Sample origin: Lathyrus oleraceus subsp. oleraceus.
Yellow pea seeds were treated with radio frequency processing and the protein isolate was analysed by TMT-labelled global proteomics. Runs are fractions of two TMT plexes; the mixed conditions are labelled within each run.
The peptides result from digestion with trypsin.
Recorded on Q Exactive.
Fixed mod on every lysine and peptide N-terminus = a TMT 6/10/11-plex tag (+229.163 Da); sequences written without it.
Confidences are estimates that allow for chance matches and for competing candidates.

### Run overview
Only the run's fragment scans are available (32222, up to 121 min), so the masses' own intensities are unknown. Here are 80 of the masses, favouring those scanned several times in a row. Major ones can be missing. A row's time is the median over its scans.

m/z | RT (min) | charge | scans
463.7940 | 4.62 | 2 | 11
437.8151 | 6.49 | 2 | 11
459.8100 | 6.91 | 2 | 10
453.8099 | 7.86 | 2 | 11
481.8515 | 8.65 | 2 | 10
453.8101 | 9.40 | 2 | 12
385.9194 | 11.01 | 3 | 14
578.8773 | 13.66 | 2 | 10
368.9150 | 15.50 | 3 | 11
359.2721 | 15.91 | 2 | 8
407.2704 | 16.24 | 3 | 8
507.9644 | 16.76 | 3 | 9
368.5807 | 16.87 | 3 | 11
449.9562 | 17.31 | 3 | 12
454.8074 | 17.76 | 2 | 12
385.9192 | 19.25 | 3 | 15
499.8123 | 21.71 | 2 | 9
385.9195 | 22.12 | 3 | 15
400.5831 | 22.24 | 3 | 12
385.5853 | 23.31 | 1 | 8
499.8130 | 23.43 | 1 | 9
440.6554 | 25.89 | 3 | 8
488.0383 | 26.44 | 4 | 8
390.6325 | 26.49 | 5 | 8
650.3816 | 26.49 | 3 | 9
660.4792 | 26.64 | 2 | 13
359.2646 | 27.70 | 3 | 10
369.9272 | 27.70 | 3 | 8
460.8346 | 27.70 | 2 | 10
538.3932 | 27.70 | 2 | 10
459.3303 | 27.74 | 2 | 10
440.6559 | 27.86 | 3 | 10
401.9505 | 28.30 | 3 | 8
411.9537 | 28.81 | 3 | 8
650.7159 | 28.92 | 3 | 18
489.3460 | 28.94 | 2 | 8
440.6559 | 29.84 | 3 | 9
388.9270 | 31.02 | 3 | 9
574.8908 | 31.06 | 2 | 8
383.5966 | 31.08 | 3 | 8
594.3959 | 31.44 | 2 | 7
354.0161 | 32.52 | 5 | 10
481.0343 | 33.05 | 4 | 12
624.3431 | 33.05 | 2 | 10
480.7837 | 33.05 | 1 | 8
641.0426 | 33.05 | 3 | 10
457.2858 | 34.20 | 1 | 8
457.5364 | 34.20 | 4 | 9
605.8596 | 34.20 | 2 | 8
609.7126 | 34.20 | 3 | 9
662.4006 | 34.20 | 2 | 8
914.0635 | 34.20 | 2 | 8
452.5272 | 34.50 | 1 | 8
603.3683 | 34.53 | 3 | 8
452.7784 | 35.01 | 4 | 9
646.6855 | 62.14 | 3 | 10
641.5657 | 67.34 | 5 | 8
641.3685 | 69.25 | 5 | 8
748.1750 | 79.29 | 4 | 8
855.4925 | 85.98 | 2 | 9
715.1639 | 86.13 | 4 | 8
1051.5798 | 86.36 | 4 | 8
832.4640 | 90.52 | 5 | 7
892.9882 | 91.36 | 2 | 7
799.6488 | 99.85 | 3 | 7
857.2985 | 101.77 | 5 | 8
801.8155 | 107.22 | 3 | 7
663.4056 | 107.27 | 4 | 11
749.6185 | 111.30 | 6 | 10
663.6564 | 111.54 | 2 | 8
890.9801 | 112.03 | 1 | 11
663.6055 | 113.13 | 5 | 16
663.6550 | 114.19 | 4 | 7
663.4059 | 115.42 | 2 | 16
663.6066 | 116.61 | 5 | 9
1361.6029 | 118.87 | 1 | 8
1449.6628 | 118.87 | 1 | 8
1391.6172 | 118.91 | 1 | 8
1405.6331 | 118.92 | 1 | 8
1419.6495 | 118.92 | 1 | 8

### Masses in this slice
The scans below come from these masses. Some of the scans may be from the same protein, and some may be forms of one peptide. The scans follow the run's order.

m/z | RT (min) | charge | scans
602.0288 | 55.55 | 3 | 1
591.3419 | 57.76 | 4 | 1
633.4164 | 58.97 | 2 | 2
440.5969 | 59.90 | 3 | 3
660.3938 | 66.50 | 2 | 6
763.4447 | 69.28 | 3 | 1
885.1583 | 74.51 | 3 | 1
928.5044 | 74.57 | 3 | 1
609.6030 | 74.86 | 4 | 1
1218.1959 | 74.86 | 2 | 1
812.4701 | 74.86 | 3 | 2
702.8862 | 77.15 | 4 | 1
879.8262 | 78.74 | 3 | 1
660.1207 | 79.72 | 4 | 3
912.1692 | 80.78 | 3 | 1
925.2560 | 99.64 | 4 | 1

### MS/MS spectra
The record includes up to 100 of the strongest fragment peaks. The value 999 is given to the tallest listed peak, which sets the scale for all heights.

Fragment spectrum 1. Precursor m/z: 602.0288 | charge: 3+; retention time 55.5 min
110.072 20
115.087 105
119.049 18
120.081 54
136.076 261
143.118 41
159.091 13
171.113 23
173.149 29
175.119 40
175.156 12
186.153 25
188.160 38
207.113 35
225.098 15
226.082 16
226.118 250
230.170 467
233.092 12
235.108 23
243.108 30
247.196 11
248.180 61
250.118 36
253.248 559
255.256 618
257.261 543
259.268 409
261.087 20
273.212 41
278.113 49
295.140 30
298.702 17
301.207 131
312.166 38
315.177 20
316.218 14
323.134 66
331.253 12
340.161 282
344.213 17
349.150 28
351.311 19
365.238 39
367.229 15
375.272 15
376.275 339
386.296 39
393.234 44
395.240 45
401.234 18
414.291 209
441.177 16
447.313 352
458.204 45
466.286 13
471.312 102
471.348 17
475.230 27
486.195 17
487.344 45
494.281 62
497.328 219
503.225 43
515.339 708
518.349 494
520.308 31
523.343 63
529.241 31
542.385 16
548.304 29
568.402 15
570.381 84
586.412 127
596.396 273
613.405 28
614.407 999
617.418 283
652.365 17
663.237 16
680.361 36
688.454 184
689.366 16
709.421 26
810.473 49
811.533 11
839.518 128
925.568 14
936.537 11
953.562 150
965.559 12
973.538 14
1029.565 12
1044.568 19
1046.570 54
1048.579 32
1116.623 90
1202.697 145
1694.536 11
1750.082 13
Rank 1: ALTVPQNYAVAAK
Estimated confidence: near certain
Could also be: nothing close
From: Legumin A2 (LEGA2, P15838) (or a close relative)
Identified fragments: 136.076: immonium Y; 143.118: int(AV-CO); 171.113: int(AV); 207.113: int(YA-CO); 226.118: int(PQ); 230.170: intact tag; 235.108: int(YA); 243.108: int(QN); 250.118: int(NY-CO); 273.212: a1; 278.113: int(NY); 301.207: b1; 340.161: int(PQN); 349.150: int(NYA); 376.275: y1; 386.296: a2; 414.291: b2; 447.313: y2; 487.344: a3; 497.328: b3-H2O; 503.225: int(PQNY); 515.339: b3; 518.349: y3; 586.412: a4; 596.396: b4-H2O; 614.407: b4; 617.418: y4; 688.454: y5; 839.518: b6; 925.568: a7; 936.537: b7-NH3; 953.562: b7; 965.559: y7; 1116.623: b8

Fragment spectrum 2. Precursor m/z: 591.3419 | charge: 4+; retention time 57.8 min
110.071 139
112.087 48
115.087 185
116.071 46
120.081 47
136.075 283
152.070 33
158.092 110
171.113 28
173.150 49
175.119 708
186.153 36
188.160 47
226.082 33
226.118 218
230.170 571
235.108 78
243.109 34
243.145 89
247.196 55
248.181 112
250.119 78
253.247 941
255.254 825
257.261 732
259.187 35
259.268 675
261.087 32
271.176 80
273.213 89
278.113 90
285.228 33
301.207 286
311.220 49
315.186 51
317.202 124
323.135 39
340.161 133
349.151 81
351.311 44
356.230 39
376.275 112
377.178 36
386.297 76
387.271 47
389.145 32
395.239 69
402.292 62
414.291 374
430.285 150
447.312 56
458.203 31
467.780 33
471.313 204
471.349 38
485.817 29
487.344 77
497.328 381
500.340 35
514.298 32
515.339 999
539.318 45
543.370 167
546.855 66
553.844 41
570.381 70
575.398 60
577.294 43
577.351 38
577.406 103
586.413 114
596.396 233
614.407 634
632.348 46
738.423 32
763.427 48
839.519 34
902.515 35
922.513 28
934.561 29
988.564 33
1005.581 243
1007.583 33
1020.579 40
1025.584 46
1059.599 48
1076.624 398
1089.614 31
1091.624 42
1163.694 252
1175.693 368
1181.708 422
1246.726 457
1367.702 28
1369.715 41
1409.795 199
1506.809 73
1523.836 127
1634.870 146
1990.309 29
Relative to scan 1, this peptide measures about 558.27 Da heavier. Recurring here: that scan's b1, b2, b3, b4 and b6. Shifted by that mass: that scan's y2 to 1005.581 (y7 here), y3 to 1076.624 (y8 here), y4 to 1175.693 (y9 here), y5 to 1246.726 (y10 here), y7 to 1523.836 (y12 here).
Rank 1: ALTVPQNYAVAAKSLSDR
Estimated confidence: near certain
Could also be: nothing close
From: Legumin A2 (LEGA2, P15838) (or a close relative)
Identified fragments: 112.087: immonium R-NH3; 136.075: immonium Y; 158.092: y1-NH3; 171.113: int(AV); 175.119: y1; 226.118: int(PQ); 230.170: intact tag; 235.108: int(YA); 243.109: int(QN); 250.119: int(NY-CO); 273.213: a1; 278.113: int(NY); 301.207: b1; 340.161: int(PQN); 349.151: int(NYA); 377.178: y3; 386.297: a2; 414.291: b2; 467.780: y6²⁺; 487.344: a3; 497.328: b3-H2O; 500.340: int(AAK); 515.339: b3; 577.294: y5; 586.413: a4; 596.396: b4-H2O; 614.407: b4; 839.519: b6; 988.564: y7-NH3; 1005.581: y7; 1059.599: y8-NH3; 1076.624: y8; 1175.693: y9; 1246.726: y10; 1409.795: y11; 1506.809: y12-NH3; 1523.836: y12; 1634.870: y13-NH3

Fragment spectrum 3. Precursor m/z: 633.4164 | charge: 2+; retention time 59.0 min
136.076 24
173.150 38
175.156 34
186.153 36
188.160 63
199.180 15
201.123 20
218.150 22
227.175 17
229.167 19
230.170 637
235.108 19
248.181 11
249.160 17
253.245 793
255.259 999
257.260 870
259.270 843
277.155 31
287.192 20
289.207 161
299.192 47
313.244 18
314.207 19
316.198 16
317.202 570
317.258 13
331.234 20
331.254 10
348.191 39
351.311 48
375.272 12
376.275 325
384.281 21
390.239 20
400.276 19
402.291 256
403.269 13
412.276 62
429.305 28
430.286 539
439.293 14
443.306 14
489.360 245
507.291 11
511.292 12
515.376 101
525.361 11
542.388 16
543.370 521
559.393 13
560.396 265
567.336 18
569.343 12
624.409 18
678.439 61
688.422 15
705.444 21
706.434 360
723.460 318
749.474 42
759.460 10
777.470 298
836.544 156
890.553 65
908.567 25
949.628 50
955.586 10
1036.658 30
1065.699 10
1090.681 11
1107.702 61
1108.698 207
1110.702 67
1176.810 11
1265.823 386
Rank 1: SIIYALK
Estimated confidence: near certain
Could also be: nothing close
From: Legumin A2 (LEGA2, P15838) (or a close relative)
Identified fragments: 136.076: immonium Y; 199.180: int(II-CO); 227.175: int(II); 230.170: intact tag; 235.108: int(YA); 249.160: int(IY-CO); 277.155: int(IY); 289.207: a1; 317.202: b1; 348.191: int(IYA); 376.275: y1; 390.239: int(IIY); 402.291: a2; 412.276: b2-H2O; 430.286: b2; 489.360: y2; 515.376: a3; 525.361: b3-H2O; 542.388: y3-H2O; 543.370: b3; 560.396: y3; 624.409: prec-H2O²⁺; 678.439: a4; 688.422: b4-H2O; 706.434: b4; 723.460: y4; 749.474: a5; 759.460: b5-H2O; 777.470: b5; 836.544: y5; 890.553: b6; 949.628: y6; 1265.823: prec

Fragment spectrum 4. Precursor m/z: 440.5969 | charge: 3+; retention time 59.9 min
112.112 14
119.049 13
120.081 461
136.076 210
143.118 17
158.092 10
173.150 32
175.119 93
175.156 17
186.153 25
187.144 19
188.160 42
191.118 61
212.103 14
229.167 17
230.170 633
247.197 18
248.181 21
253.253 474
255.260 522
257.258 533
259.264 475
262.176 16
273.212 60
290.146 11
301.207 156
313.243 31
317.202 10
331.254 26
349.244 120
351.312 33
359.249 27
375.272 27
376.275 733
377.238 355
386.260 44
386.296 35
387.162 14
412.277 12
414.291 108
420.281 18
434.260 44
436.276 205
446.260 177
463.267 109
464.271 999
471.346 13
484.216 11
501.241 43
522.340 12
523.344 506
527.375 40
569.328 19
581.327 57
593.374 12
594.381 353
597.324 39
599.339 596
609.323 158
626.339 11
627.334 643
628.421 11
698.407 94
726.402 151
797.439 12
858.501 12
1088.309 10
Rank 1: FSYVAFK
Estimated confidence: near certain
Could also be: nothing close
From: Legumin A2 (LEGA2, P15838) (or a close relative)
Identified fragments: 120.081: immonium F; 136.076: immonium Y; 230.170: intact tag; 262.176: y2²⁺; 349.244: a1; 359.249: y1-NH3; 376.275: y1; 377.238: b1; 436.276: a2; 446.260: b2-H2O; 463.267: y6-H2O²⁺; 464.271: b2; 523.344: y2; 594.381: y3; 599.339: a3; 609.323: b3-H2O; 627.334: b3; 698.407: a4; 726.402: b4; 797.439: b5

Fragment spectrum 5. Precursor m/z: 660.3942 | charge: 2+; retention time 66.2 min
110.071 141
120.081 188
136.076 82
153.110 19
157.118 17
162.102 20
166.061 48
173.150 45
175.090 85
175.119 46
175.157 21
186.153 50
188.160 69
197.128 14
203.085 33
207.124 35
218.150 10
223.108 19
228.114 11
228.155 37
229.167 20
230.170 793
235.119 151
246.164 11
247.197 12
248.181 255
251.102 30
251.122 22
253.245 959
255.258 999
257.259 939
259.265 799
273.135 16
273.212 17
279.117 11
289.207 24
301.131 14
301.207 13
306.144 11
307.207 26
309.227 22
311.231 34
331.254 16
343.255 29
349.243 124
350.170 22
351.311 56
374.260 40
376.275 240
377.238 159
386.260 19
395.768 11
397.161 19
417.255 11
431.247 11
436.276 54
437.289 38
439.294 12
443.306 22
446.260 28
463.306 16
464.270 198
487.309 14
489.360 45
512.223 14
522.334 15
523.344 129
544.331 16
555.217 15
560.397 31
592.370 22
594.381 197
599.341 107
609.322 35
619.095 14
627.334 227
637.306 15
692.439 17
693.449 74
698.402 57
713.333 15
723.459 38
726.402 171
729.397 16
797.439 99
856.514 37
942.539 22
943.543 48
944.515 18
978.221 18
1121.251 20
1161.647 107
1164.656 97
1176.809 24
The same neutral mass as scan 4, at another charge, but 6 min later. The peaks in common include scan 4's b1, b2, b3, b4, b5, y1, y2 and y3.
Rank 1: FSYVAFK
Estimated confidence: near certain
Could also be: nothing close
From: Legumin A2 (LEGA2, P15838) (or a close relative)
Identified fragments: 120.081: immonium F; 136.076: immonium Y; 230.170: intact tag; 349.243: a1; 350.170: int(SYV); 376.275: y1; 377.238: b1; 436.276: a2; 446.260: b2-H2O; 464.270: b2; 523.344: y2; 594.381: y3; 599.341: a3; 609.322: b3-H2O; 627.334: b3; 693.449: y4; 698.402: a4; 726.402: b4; 797.439: b5; 856.514: y5; 943.543: y6; 944.515: b6

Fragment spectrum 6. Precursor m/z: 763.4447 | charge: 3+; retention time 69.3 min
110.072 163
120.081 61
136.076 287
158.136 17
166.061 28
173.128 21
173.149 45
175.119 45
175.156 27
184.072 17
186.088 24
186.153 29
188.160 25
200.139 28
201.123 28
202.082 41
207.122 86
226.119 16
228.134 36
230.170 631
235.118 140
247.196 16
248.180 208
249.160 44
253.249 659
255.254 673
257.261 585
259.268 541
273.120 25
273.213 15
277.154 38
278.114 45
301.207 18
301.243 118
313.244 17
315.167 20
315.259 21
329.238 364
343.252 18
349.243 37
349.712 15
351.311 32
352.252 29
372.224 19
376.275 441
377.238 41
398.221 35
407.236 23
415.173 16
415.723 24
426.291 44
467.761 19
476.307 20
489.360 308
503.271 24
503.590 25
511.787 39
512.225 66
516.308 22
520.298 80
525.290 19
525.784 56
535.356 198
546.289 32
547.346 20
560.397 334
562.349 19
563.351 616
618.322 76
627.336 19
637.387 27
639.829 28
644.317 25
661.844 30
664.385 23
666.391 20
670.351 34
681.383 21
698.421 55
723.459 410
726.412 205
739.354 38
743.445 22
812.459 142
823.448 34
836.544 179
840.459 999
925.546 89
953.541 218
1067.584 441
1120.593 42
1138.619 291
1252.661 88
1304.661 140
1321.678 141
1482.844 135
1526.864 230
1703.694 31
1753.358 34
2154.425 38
Against scan 3, the neutral mass is about 1022.49 Da heavier. The peaks in common include that scan's y1, y2, y3, y4 and y5.
Rank 1: VPHYNLNANSIIYALK
Estimated confidence: near certain
Could also be: nothing close
From: Legumin A2 (LEGA2, P15838) (or a close relative)
Identified fragments: 110.072: immonium H; 136.076: immonium Y; 173.128: int(SI-CO); 184.072: int(NS-H2O); 186.088: int(NA); 200.139: int(NL-CO); 201.123: int(SI); 202.082: int(NS); 207.122: int(PH-CO); 228.134: int(NL); 230.170: intact tag; 235.118: int(PH); 249.160: int(IY-CO); 273.120: int(ANS); 277.154: int(IY); 278.114: int(YN); 301.243: a1; 315.167: int(NSI); 329.238: b1; 376.275: y1; 415.173: int(HYN); 426.291: b2; 489.360: y2; 512.225: int(PHYN); 525.290: b7-H2O²⁺; 525.784: b7-NH3²⁺; 535.356: a3; 560.397: y3; 563.351: b3; 618.322: b9-NH3²⁺; 661.844: b10-NH3²⁺; 670.351: b10²⁺; 698.421: a4; 723.459: y4; 726.412: b4; 739.354: int(PHYNLN); 812.459: a5; 836.544: y5; 840.459: b5; 925.546: a6; 953.541: b6; 1067.584: b7; 1138.619: b8; 1252.661: b9; 1321.678: b10-H2O

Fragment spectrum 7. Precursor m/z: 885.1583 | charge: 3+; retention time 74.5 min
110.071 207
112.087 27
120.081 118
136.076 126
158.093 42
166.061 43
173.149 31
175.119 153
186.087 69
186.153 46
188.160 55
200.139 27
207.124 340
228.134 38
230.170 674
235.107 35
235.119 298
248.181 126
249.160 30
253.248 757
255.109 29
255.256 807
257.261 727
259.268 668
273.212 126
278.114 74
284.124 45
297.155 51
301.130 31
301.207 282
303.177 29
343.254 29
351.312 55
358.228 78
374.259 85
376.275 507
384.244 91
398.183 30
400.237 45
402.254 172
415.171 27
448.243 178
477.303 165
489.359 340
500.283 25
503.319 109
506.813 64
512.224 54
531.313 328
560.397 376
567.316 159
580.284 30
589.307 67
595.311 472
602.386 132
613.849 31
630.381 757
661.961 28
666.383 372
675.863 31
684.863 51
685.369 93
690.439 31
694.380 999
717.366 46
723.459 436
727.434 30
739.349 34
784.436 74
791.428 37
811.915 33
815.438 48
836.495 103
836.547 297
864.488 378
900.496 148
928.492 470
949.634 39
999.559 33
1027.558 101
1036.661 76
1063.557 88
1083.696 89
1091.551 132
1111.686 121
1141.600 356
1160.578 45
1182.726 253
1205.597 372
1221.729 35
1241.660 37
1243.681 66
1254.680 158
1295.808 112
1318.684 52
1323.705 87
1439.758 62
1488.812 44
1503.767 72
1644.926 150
Against scan 6, this peptide measures about 365.14 Da heavier. Shared peaks include scan 6's y1, y2, y3, y4 and y5. Moved by the same mass: that scan's b1 to 694.380 (b4 here), b2 to 791.428 (b5 here), b3 to 928.492 (b6 here), b4 to 1091.551 (b7 here), b5 to 1205.597 (b8 here).
Rank 1: AM(+15.99)FVPHYNLNANSIIYALK
Estimated confidence: near certain
Could also be: nothing close
From: Legumin A2 (LEGA2, P15838) (or a close relative)
Identified fragments: 110.071: immonium H; 120.081: immonium F; 136.076: immonium Y; 230.170: intact tag; 273.212: a1; 301.207: b1; 376.275: y1; 384.244: b2-CH4SO; 398.183: int(PHY); 415.171: int(HYN); 448.243: b2; 489.359: y2; 512.224: int(PHYN); 531.313: b3-CH4SO; 560.397: y3; 567.316: a3; 595.311: b3; 630.381: b4-CH4SO; 666.383: a4; 694.380: b4; 723.459: y4; 727.434: b5-CH4SO; 739.349: int(PHYNLN); 791.428: b5; 836.547: y5; 864.488: b6-CH4SO; 900.496: a6; 928.492: b6; 949.634: y6; 1027.558: b7-CH4SO; 1036.661: y7; 1063.557: a7; 1091.551: b7; 1141.600: b8-CH4SO; 1205.597: b8; 1221.729: y9; 1254.680: b9-CH4SO; 1318.684: b9; 1439.758: b11-CH4SO; 1503.767: b11

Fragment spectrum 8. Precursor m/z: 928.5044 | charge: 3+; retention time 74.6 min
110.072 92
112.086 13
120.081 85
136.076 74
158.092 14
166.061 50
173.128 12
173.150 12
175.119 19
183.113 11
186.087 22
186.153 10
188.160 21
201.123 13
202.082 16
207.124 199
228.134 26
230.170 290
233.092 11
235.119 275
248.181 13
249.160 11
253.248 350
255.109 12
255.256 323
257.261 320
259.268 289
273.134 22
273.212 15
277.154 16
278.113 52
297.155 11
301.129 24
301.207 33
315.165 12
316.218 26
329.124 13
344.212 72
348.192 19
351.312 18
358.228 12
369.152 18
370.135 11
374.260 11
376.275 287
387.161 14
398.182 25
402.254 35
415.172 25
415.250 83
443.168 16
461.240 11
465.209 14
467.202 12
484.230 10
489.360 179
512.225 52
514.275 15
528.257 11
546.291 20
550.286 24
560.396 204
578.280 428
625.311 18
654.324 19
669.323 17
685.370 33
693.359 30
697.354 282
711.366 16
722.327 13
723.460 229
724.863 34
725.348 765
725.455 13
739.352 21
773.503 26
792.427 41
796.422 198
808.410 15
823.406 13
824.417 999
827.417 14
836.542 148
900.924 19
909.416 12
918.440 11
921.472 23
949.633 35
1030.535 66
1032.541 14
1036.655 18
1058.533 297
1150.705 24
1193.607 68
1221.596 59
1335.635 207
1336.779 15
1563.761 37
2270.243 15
Relative to scan 6, this peptide measures about 495.18 Da heavier. The peaks in common include scan 6's y1, y2, y3, y4 and y5. Shifted by that mass: scan 6's b1 to 824.417 (b5 here), b2 to 921.472 (b6 here), b3 to 1058.533 (b7 here), b4 to 1221.596 (b8 here), b5 to 1335.635 (b9 here).
Rank 1: NAM(+31.99)FVPHYNLNANSIIYALK
Estimated confidence: very likely
Could also be: nothing close
From: Legumin A2 (LEGA2, P15838) (or a close relative)
Identified fragments: 110.072: immonium H; 120.081: immonium F; 136.076: immonium Y; 158.092: int(NA-CO); 173.128: int(SI-CO); 183.113: int(SI-H2O); 186.087: int(NA); 201.123: int(SI); 202.082: int(NS); 207.124: int(PH-CO); 228.134: int(NL); 230.170: intact tag; 235.119: int(PH); 249.160: int(IY-CO); 273.134: int(HY-CO); 277.154: int(IY); 278.113: int(YN); 297.155: int(NSI-H2O); 301.129: int(HY); 315.165: int(NSI); 316.218: a1; 344.212: b1; 348.192: int(IYA); 376.275: y1; 387.161: int(NANS); 398.182: int(PHY); 415.172: int(HYN); 415.250: b2; 489.360: y2; 512.225: int(PHYN); 528.257: int(HYNL); 550.286: a3; 560.396: y3; 578.280: b3; 625.311: int(PHYNL); 697.354: a4; 723.460: y4; 724.863: b10²⁺; 725.348: b4; 739.352: int(PHYNLN); 796.422: a5; 824.417: b5; 836.542: y5; 921.472: b6; 949.633: y6; 1030.535: a7; 1036.655: y7; 1058.533: b7; 1150.705: y8; 1221.596: b8; 1335.635: b9

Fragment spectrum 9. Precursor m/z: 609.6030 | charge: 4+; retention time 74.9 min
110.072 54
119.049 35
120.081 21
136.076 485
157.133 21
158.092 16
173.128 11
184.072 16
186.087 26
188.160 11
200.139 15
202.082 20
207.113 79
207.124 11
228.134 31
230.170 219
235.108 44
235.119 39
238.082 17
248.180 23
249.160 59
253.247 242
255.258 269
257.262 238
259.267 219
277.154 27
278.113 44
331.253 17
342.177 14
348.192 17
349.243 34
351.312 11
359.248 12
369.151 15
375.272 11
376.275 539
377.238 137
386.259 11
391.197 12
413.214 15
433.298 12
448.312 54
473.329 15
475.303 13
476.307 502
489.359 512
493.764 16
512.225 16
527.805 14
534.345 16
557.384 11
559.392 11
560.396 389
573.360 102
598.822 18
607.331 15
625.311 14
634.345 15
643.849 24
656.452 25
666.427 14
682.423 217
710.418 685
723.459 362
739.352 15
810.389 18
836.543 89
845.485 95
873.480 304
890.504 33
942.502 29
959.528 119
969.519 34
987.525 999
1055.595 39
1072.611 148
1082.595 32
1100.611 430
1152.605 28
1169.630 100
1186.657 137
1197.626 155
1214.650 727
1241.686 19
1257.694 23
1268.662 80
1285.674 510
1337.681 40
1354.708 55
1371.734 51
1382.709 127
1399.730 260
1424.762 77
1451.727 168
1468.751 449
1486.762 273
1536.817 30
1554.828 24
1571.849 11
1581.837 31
Relative to scan 6, the neutral mass is about 147.07 Da heavier. Shared peaks include scan 6's y1, y2, y3, y4 and y5. Shifted by that mass: scan 6's b1 to 476.307 (b2 here), b2 to 573.360 (b3 here), b3 to 710.418 (b4 here), b4 to 873.480 (b5 here), b5 to 987.525 (b6 here).
Rank 1: FVPHYNLNANSIIYALK
Estimated confidence: near certain
Could also be: nothing close
From: Legumin A2 (LEGA2, P15838) (or a close relative)
Identified fragments: 110.072: immonium H; 120.081: immonium F; 136.076: immonium Y; 158.092: int(NA-CO); 184.072: int(NS-H2O); 186.087: int(NA); 200.139: int(NL-CO); 202.082: int(NS); 207.113: int(YA-CO); 207.124: int(PH-CO); 228.134: int(NL); 230.170: intact tag; 235.108: int(YA); 235.119: int(PH); 249.160: int(IY-CO); 277.154: int(IY); 278.113: int(YN); 342.177: int(NLN); 348.192: int(IYA); 349.243: a1; 359.248: y1-NH3; 376.275: y1; 377.238: b1; 391.197: int(YNL); 413.214: int(NLNA); 448.312: a2; 476.307: b2; 489.359: y2; 512.225: int(PHYN); 560.396: y3; 573.360: b3; 598.822: b8-H2O²⁺; 625.311: int(PHYNL); 634.345: b9-H2O²⁺; 682.423: a4; 710.418: b4; 723.459: y4; 739.352: int(PHYNLN); 836.543: y5; 845.485: a5; 873.480: b5; 959.528: a6; 969.519: b6-H2O; 987.525: b6; 1072.611: a7; 1082.595: b7-H2O; 1100.611: b7; 1186.657: a8; 1197.626: b8-NH3; 1214.650: b8; 1268.662: b9-NH3; 1371.734: a10; 1382.709: b10-NH3; 1399.730: b10; 1468.751: b11-H2O; 1486.762: b11; 1581.837: b12-H2O

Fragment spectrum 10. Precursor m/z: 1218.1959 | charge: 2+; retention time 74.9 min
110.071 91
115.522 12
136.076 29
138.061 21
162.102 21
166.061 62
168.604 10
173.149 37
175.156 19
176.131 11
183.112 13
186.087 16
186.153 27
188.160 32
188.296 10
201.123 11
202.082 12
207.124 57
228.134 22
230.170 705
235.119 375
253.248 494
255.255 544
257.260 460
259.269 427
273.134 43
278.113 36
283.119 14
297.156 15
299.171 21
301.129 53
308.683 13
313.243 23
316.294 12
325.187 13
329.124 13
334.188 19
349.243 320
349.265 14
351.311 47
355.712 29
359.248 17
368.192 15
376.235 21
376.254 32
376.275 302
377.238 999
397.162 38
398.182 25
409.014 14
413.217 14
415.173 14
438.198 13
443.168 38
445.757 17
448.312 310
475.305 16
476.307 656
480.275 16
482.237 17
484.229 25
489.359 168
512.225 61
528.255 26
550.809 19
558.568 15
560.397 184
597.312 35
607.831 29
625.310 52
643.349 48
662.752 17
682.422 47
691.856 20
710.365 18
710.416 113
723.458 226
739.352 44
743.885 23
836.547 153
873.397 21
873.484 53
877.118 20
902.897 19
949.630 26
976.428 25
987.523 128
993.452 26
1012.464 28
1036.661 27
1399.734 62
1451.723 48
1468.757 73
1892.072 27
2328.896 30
The same neutral mass as scan 9, at another charge and at about the same time. Recurring here: scan 9's b5, b6, b10, y1, y2, y3, y4 and y5.
Rank 1: FVPHYNLNANSIIYALK
Estimated confidence: near certain
Could also be: nothing close
From: Legumin A2 (LEGA2, P15838) (or a close relative)
Identified fragments: 110.071: immonium H; 136.076: immonium Y; 183.112: int(SI-H2O); 186.087: int(NA); 201.123: int(SI); 202.082: int(NS); 207.124: int(PH-CO); 228.134: int(NL); 230.170: intact tag; 235.119: int(PH); 273.134: int(HY-CO); 278.113: int(YN); 299.171: int(LNA); 301.129: int(HY); 334.188: int(VPH); 349.243: a1; 359.248: y1-NH3; 376.275: y1; 377.238: b1; 398.182: int(PHY); 413.217: int(NLNA); 415.173: int(HYN); 448.312: a2; 476.307: b2; 489.359: y2; 512.225: int(PHYN); 528.255: int(HYNL); 560.397: y3; 607.831: b8²⁺; 625.310: int(PHYNL); 643.349: b9²⁺; 682.422: a4; 691.856: b10-NH3²⁺; 710.416: b4; 723.458: y4; 739.352: int(PHYNLN); 743.885: b11²⁺; 836.547: y5; 873.484: b5; 949.630: y6; 987.523: b6; 1036.661: y7; 1399.734: b10; 1468.757: b11-H2O

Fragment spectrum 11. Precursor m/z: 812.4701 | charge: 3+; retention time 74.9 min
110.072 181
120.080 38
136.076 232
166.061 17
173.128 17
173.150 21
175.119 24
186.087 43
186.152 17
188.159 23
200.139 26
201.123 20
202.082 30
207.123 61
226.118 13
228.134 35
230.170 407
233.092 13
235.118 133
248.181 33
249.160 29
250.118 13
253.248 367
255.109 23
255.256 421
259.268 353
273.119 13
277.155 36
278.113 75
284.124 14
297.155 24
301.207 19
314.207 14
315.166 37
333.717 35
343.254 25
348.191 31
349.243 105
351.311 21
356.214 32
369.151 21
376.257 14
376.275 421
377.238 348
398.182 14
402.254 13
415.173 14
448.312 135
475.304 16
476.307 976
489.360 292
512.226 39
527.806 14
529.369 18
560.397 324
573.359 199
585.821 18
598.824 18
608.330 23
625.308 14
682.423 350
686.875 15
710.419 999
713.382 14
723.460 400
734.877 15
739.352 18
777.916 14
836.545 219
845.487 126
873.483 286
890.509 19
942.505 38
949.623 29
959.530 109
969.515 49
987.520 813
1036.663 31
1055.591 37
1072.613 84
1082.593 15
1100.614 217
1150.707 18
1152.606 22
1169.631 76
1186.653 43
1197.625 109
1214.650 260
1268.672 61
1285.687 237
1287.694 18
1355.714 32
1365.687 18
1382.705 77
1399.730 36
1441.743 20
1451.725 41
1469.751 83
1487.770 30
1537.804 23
Same neutral mass as scan 9, in a different charge state and at about the same time. Shared peaks include scan 9's b7, b8, b10, y1, y2, y3, y4 and y5.
Rank 1: FVPHYNLNANSIIYALK
Estimated confidence: near certain
Could also be: nothing close
From: Legumin A2 (LEGA2, P15838) (or a close relative)
Identified fragments: 110.072: immonium H; 120.080: immonium F; 136.076: immonium Y; 173.128: int(SI-CO); 186.087: int(NA); 200.139: int(NL-CO); 201.123: int(SI); 202.082: int(NS); 207.123: int(PH-CO); 228.134: int(NL); 230.170: intact tag; 235.118: int(PH); 249.160: int(IY-CO); 250.118: int(YN-CO); 255.109: int(ANS-H2O); 273.119: int(ANS); 277.155: int(IY); 278.113: int(YN); 297.155: int(NSI-H2O); 314.207: int(SII); 315.166: int(NSI); 348.191: int(IYA); 349.243: a1; 376.275: y1; 377.238: b1; 398.182: int(PHY); 415.173: int(HYN); 448.312: a2; 476.307: b2; 489.360: y2; 512.226: int(PHYN); 560.397: y3; 573.359: b3; 598.824: b8-H2O²⁺; 625.308: int(PHYNL); 682.423: a4; 710.419: b4; 723.460: y4; 734.877: b11-H2O²⁺; 739.352: int(PHYNLN); 836.545: y5; 845.487: a5; 873.483: b5; 949.623: y6; 959.530: a6; 969.515: b6-H2O; 987.520: b6; 1036.663: y7; 1072.613: a7; 1082.593: b7-H2O; 1100.614: b7; 1150.707: y8; 1186.653: a8; 1197.625: b8-NH3; 1214.650: b8; 1268.672: b9-NH3; 1285.687: b9; 1382.705: b10-NH3; 1399.730: b10

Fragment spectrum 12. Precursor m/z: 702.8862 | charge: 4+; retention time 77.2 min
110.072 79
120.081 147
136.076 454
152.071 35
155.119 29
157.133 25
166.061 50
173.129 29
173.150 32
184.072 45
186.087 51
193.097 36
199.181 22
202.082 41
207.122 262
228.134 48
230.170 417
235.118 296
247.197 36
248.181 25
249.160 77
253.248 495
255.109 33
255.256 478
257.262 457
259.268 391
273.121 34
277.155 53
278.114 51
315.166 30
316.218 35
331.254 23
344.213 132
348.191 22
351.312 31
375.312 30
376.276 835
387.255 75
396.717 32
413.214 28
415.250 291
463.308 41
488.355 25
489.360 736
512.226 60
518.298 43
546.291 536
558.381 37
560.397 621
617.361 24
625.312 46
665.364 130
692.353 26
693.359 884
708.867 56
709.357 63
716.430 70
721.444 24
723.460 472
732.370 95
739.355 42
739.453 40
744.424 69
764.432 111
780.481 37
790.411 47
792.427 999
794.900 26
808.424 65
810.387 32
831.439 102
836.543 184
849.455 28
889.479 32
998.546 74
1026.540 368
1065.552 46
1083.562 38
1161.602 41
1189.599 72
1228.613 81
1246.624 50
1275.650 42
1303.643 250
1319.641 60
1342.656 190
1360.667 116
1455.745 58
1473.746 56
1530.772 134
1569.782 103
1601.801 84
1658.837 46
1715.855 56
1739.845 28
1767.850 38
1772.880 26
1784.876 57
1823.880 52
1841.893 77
Rank 1: NAMFVPHYNLNANSIIYALKG
Estimated confidence: near certain
Could also be: nothing close
From: Legumin A2 (LEGA2, P15838) (or a close relative)
Identified fragments: 110.072: immonium H; 120.081: immonium F; 136.076: immonium Y; 230.170: intact tag; 255.109: int(ANS-H2O); 273.121: int(ANS); 315.166: int(NSI); 316.218: a1; 344.213: b1; 348.191: int(IYA); 387.255: a2; 413.214: int(NLNA); 415.250: b2; 512.226: int(PHYN); 518.298: a3; 546.291: b3; 625.312: int(PHYNL); 665.364: a4; 693.359: b4; 708.867: b10²⁺; 739.355: int(PHYNLN); 764.432: a5; 780.481: y5; 792.427: b5; 889.479: b6; 998.546: a7; 1026.540: b7; 1161.602: a8; 1189.599: b8; 1275.650: a9; 1303.643: b9; 1530.772: b11; 1601.801: b12; 1715.855: b13; 1784.876: b14-H2O

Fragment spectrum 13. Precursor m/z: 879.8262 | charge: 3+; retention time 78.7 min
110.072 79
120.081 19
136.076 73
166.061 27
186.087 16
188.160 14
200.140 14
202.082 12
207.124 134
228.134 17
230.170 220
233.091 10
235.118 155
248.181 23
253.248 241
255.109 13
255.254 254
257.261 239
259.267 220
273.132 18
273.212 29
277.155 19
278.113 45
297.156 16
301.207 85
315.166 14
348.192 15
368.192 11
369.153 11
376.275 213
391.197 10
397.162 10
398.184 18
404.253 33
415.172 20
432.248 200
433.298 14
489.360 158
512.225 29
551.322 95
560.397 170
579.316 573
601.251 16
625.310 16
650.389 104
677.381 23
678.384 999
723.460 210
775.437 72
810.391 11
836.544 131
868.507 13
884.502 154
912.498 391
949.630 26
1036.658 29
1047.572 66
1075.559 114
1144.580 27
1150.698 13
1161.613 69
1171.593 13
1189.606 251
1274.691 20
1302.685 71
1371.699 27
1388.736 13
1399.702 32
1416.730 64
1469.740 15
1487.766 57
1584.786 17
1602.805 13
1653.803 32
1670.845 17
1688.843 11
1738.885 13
Against scan 7, this peptide measures about 16.00 Da lighter. The peaks in common include that scan's b1, y1, y2, y3, y4, y5, y6 and y7. Shifted by that mass: scan 7's b2 to 432.248, b3 to 579.316, b4 to 678.384, b5 to 775.437, b6 to 912.498.
Rank 1: AMFVPHYNLNANSIIYALK
Estimated confidence: near certain
Could also be: nothing close
From: Legumin A2 (LEGA2, P15838) (or a close relative)
Identified fragments: 110.072: immonium H; 120.081: immonium F; 136.076: immonium Y; 186.087: int(NA); 200.140: int(NL-CO); 202.082: int(NS); 207.124: int(PH-CO); 228.134: int(NL); 230.170: intact tag; 235.118: int(PH); 273.212: a1; 277.155: int(IY); 278.113: int(YN); 297.156: int(NSI-H2O); 301.207: b1; 315.166: int(NSI); 348.192: int(IYA); 376.275: y1; 391.197: int(YNL); 398.184: int(PHY); 404.253: a2; 415.172: int(HYN); 432.248: b2; 489.360: y2; 512.225: int(PHYN); 551.322: a3; 560.397: y3; 579.316: b3; 625.310: int(PHYNL); 650.389: a4; 678.384: b4; 723.460: y4; 775.437: b5; 836.544: y5; 884.502: a6; 912.498: b6; 949.630: y6; 1036.658: y7; 1075.559: b7; 1150.698: y8; 1161.613: a8; 1171.593: b8-H2O; 1189.606: b8; 1274.691: a9; 1302.685: b9; 1388.736: a10; 1399.702: b10-NH3; 1416.730: b10; 1487.766: b11; 1584.786: b12-NH3; 1670.845: b13-H2O; 1688.843: b13

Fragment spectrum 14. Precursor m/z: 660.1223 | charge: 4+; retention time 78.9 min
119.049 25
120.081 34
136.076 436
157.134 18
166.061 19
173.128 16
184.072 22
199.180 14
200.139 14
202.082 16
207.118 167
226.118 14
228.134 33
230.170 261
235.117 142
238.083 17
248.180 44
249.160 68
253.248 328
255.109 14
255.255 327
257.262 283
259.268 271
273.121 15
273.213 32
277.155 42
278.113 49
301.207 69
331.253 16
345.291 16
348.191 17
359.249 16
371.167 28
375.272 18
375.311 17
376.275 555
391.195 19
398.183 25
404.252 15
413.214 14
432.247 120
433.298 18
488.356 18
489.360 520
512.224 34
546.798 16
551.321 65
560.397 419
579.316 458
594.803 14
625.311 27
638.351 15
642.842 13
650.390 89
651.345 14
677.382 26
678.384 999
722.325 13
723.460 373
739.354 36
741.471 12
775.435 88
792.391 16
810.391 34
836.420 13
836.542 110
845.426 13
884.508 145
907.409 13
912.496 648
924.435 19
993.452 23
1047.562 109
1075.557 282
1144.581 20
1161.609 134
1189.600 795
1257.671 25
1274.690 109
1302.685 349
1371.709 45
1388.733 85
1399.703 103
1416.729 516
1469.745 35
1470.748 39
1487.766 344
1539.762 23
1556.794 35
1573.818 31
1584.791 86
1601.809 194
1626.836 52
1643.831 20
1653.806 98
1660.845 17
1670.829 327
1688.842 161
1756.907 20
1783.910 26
Same neutral mass as scan 13, at another charge and at about the same time. Shared peaks include that scan's b10, b11, b13, y1, y2, y3, y4 and y5.
Rank 1: AMFVPHYNLNANSIIYALK
Estimated confidence: near certain
Could also be: nothing close
From: Legumin A2 (LEGA2, P15838) (or a close relative)
Identified fragments: 120.081: immonium F; 136.076: immonium Y; 184.072: int(NS-H2O); 200.139: int(NL-CO); 202.082: int(NS); 228.134: int(NL); 230.170: intact tag; 235.117: int(PH); 249.160: int(IY-CO); 255.109: int(ANS-H2O); 273.121: int(ANS); 273.213: a1; 277.155: int(IY); 278.113: int(YN); 301.207: b1; 348.191: int(IYA); 359.249: y1-NH3; 376.275: y1; 391.195: int(YNL); 398.183: int(PHY); 404.252: a2; 413.214: int(NLNA); 432.247: b2; 489.360: y2; 512.224: int(PHYN); 551.321: a3; 560.397: y3; 579.316: b3; 625.311: int(PHYNL); 642.842: b9-H2O²⁺; 650.390: a4; 678.384: b4; 723.460: y4; 739.354: int(PHYNLN); 775.435: b5; 836.542: y5; 912.496: b6; 1047.562: a7; 1075.557: b7; 1161.609: a8; 1189.600: b8; 1274.690: a9; 1302.685: b9; 1388.733: a10; 1399.703: b10-NH3; 1416.729: b10; 1469.745: b11-H2O; 1470.748: b11-NH3; 1487.766: b11; 1573.818: a12; 1584.791: b12-NH3; 1601.809: b12; 1660.845: a13; 1670.829: b13-H2O; 1688.842: b13; 1783.910: b14-H2O

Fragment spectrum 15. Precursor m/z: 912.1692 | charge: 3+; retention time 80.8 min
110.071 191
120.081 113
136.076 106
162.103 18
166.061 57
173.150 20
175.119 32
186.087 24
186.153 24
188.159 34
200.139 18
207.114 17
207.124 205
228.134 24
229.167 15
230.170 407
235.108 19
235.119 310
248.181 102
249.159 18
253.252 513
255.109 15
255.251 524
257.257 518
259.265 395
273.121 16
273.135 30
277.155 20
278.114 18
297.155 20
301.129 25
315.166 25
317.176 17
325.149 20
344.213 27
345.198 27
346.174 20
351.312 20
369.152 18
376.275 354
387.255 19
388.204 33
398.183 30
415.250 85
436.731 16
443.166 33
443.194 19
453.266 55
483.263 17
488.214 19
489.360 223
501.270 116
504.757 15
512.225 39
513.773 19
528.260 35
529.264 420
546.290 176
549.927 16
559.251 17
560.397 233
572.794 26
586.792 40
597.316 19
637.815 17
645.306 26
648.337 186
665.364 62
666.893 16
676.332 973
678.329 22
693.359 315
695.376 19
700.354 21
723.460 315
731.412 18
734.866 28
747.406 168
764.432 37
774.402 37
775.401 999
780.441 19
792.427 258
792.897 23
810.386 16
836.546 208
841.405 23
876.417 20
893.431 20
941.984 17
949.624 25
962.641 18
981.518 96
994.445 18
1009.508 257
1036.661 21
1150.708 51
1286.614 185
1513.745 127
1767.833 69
Rank 1: unknown

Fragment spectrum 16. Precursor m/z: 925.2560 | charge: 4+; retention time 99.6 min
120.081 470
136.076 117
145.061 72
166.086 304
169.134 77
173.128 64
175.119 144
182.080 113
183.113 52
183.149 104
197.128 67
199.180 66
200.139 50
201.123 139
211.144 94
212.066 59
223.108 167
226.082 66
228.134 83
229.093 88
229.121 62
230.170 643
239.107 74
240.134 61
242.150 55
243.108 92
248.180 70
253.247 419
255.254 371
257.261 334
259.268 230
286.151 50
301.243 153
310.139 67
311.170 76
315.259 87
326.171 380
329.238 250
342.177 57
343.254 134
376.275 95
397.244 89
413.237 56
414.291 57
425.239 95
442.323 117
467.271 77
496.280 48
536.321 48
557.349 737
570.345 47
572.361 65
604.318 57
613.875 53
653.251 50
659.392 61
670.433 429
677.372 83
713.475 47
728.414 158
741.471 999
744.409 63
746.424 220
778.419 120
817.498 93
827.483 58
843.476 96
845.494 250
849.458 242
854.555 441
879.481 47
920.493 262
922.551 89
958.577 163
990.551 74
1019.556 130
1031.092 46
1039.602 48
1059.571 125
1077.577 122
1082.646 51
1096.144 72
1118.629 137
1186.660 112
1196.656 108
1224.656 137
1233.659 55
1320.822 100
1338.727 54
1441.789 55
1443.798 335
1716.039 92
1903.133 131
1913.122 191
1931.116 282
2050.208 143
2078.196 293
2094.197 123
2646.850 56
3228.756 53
Rank 1: TNDRAGIARLAGTSSVIN(+0.98)NLPLDVVAATFNLQR
Estimated confidence: long shot
Could also be: TNDRAGIARLAGTSSVINN(+0.98)LPLDVVAATFNLQR [long shot]; TN(+0.98)DRAGIARLAGTSSVINNLPLDVVAATFNLQR [long shot]; TNDRAGIARLAGTSSVINNLPLDVVAATFNLQR via the M+1 peak [long shot]
From: Legumin A2 (LEGA2, P15838) (or a close relative)
Identified fragments (best match): 120.081: immonium F; 175.119: y1; 230.170: intact tag; 286.151: y2-NH3; 677.372: y5; 778.419: y6; 849.458: y7; 920.493: y8; 990.551: y18-H2O²⁺; 1019.556: y9; 1077.577: y20-H2O²⁺; 1118.629: y10; 1233.659: y11; 1443.798: y13

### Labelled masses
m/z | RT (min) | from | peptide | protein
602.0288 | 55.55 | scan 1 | ALTVPQNYAVAAK | LEGA2 (or a close relative)
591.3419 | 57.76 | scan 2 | ALTVPQNYAVAAKSLSDR | LEGA2 (or a close relative)
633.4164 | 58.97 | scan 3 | SIIYALK | LEGA2 (or a close relative)
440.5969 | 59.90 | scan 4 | FSYVAFK | LEGA2 (or a close relative)
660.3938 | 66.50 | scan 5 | FSYVAFK | LEGA2 (or a close relative)
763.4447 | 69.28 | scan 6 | VPHYNLNANSIIYALK | LEGA2 (or a close relative)
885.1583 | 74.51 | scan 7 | AM(+15.99)FVPHYNLNANSIIYALK | LEGA2 (or a close relative)
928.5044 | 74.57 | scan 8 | NAM(+31.99)FVPHYNLNANSIIYALK | LEGA2 (or a close relative)
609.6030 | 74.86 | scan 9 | FVPHYNLNANSIIYALK | LEGA2 (or a close relative)
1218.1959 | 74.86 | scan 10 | FVPHYNLNANSIIYALK | LEGA2 (or a close relative)
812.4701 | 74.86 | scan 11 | FVPHYNLNANSIIYALK | LEGA2 (or a close relative)
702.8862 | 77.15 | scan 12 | NAMFVPHYNLNANSIIYALKG | LEGA2 (or a close relative)
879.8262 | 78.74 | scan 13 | AMFVPHYNLNANSIIYALK | LEGA2 (or a close relative)
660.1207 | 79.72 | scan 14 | AMFVPHYNLNANSIIYALK | LEGA2 (or a close relative)
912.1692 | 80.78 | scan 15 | not assigned | -
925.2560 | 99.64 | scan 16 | TNDRAGIARLAGTSSVIN(+0.98)NLPLDVVAATFNLQR (uncertain) | LEGA2 (or a close relative)

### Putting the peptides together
- Scans 1, 2, 3, 4, 5, 6, 7, 8, 9, 10, 11, 12, 13, 14 and 16: 10 peptides of Legumin A2 (LEGA2, P15838). These scans cover residues 392-412 and 436-493 of its 520 residues. Each could also come from a close relative.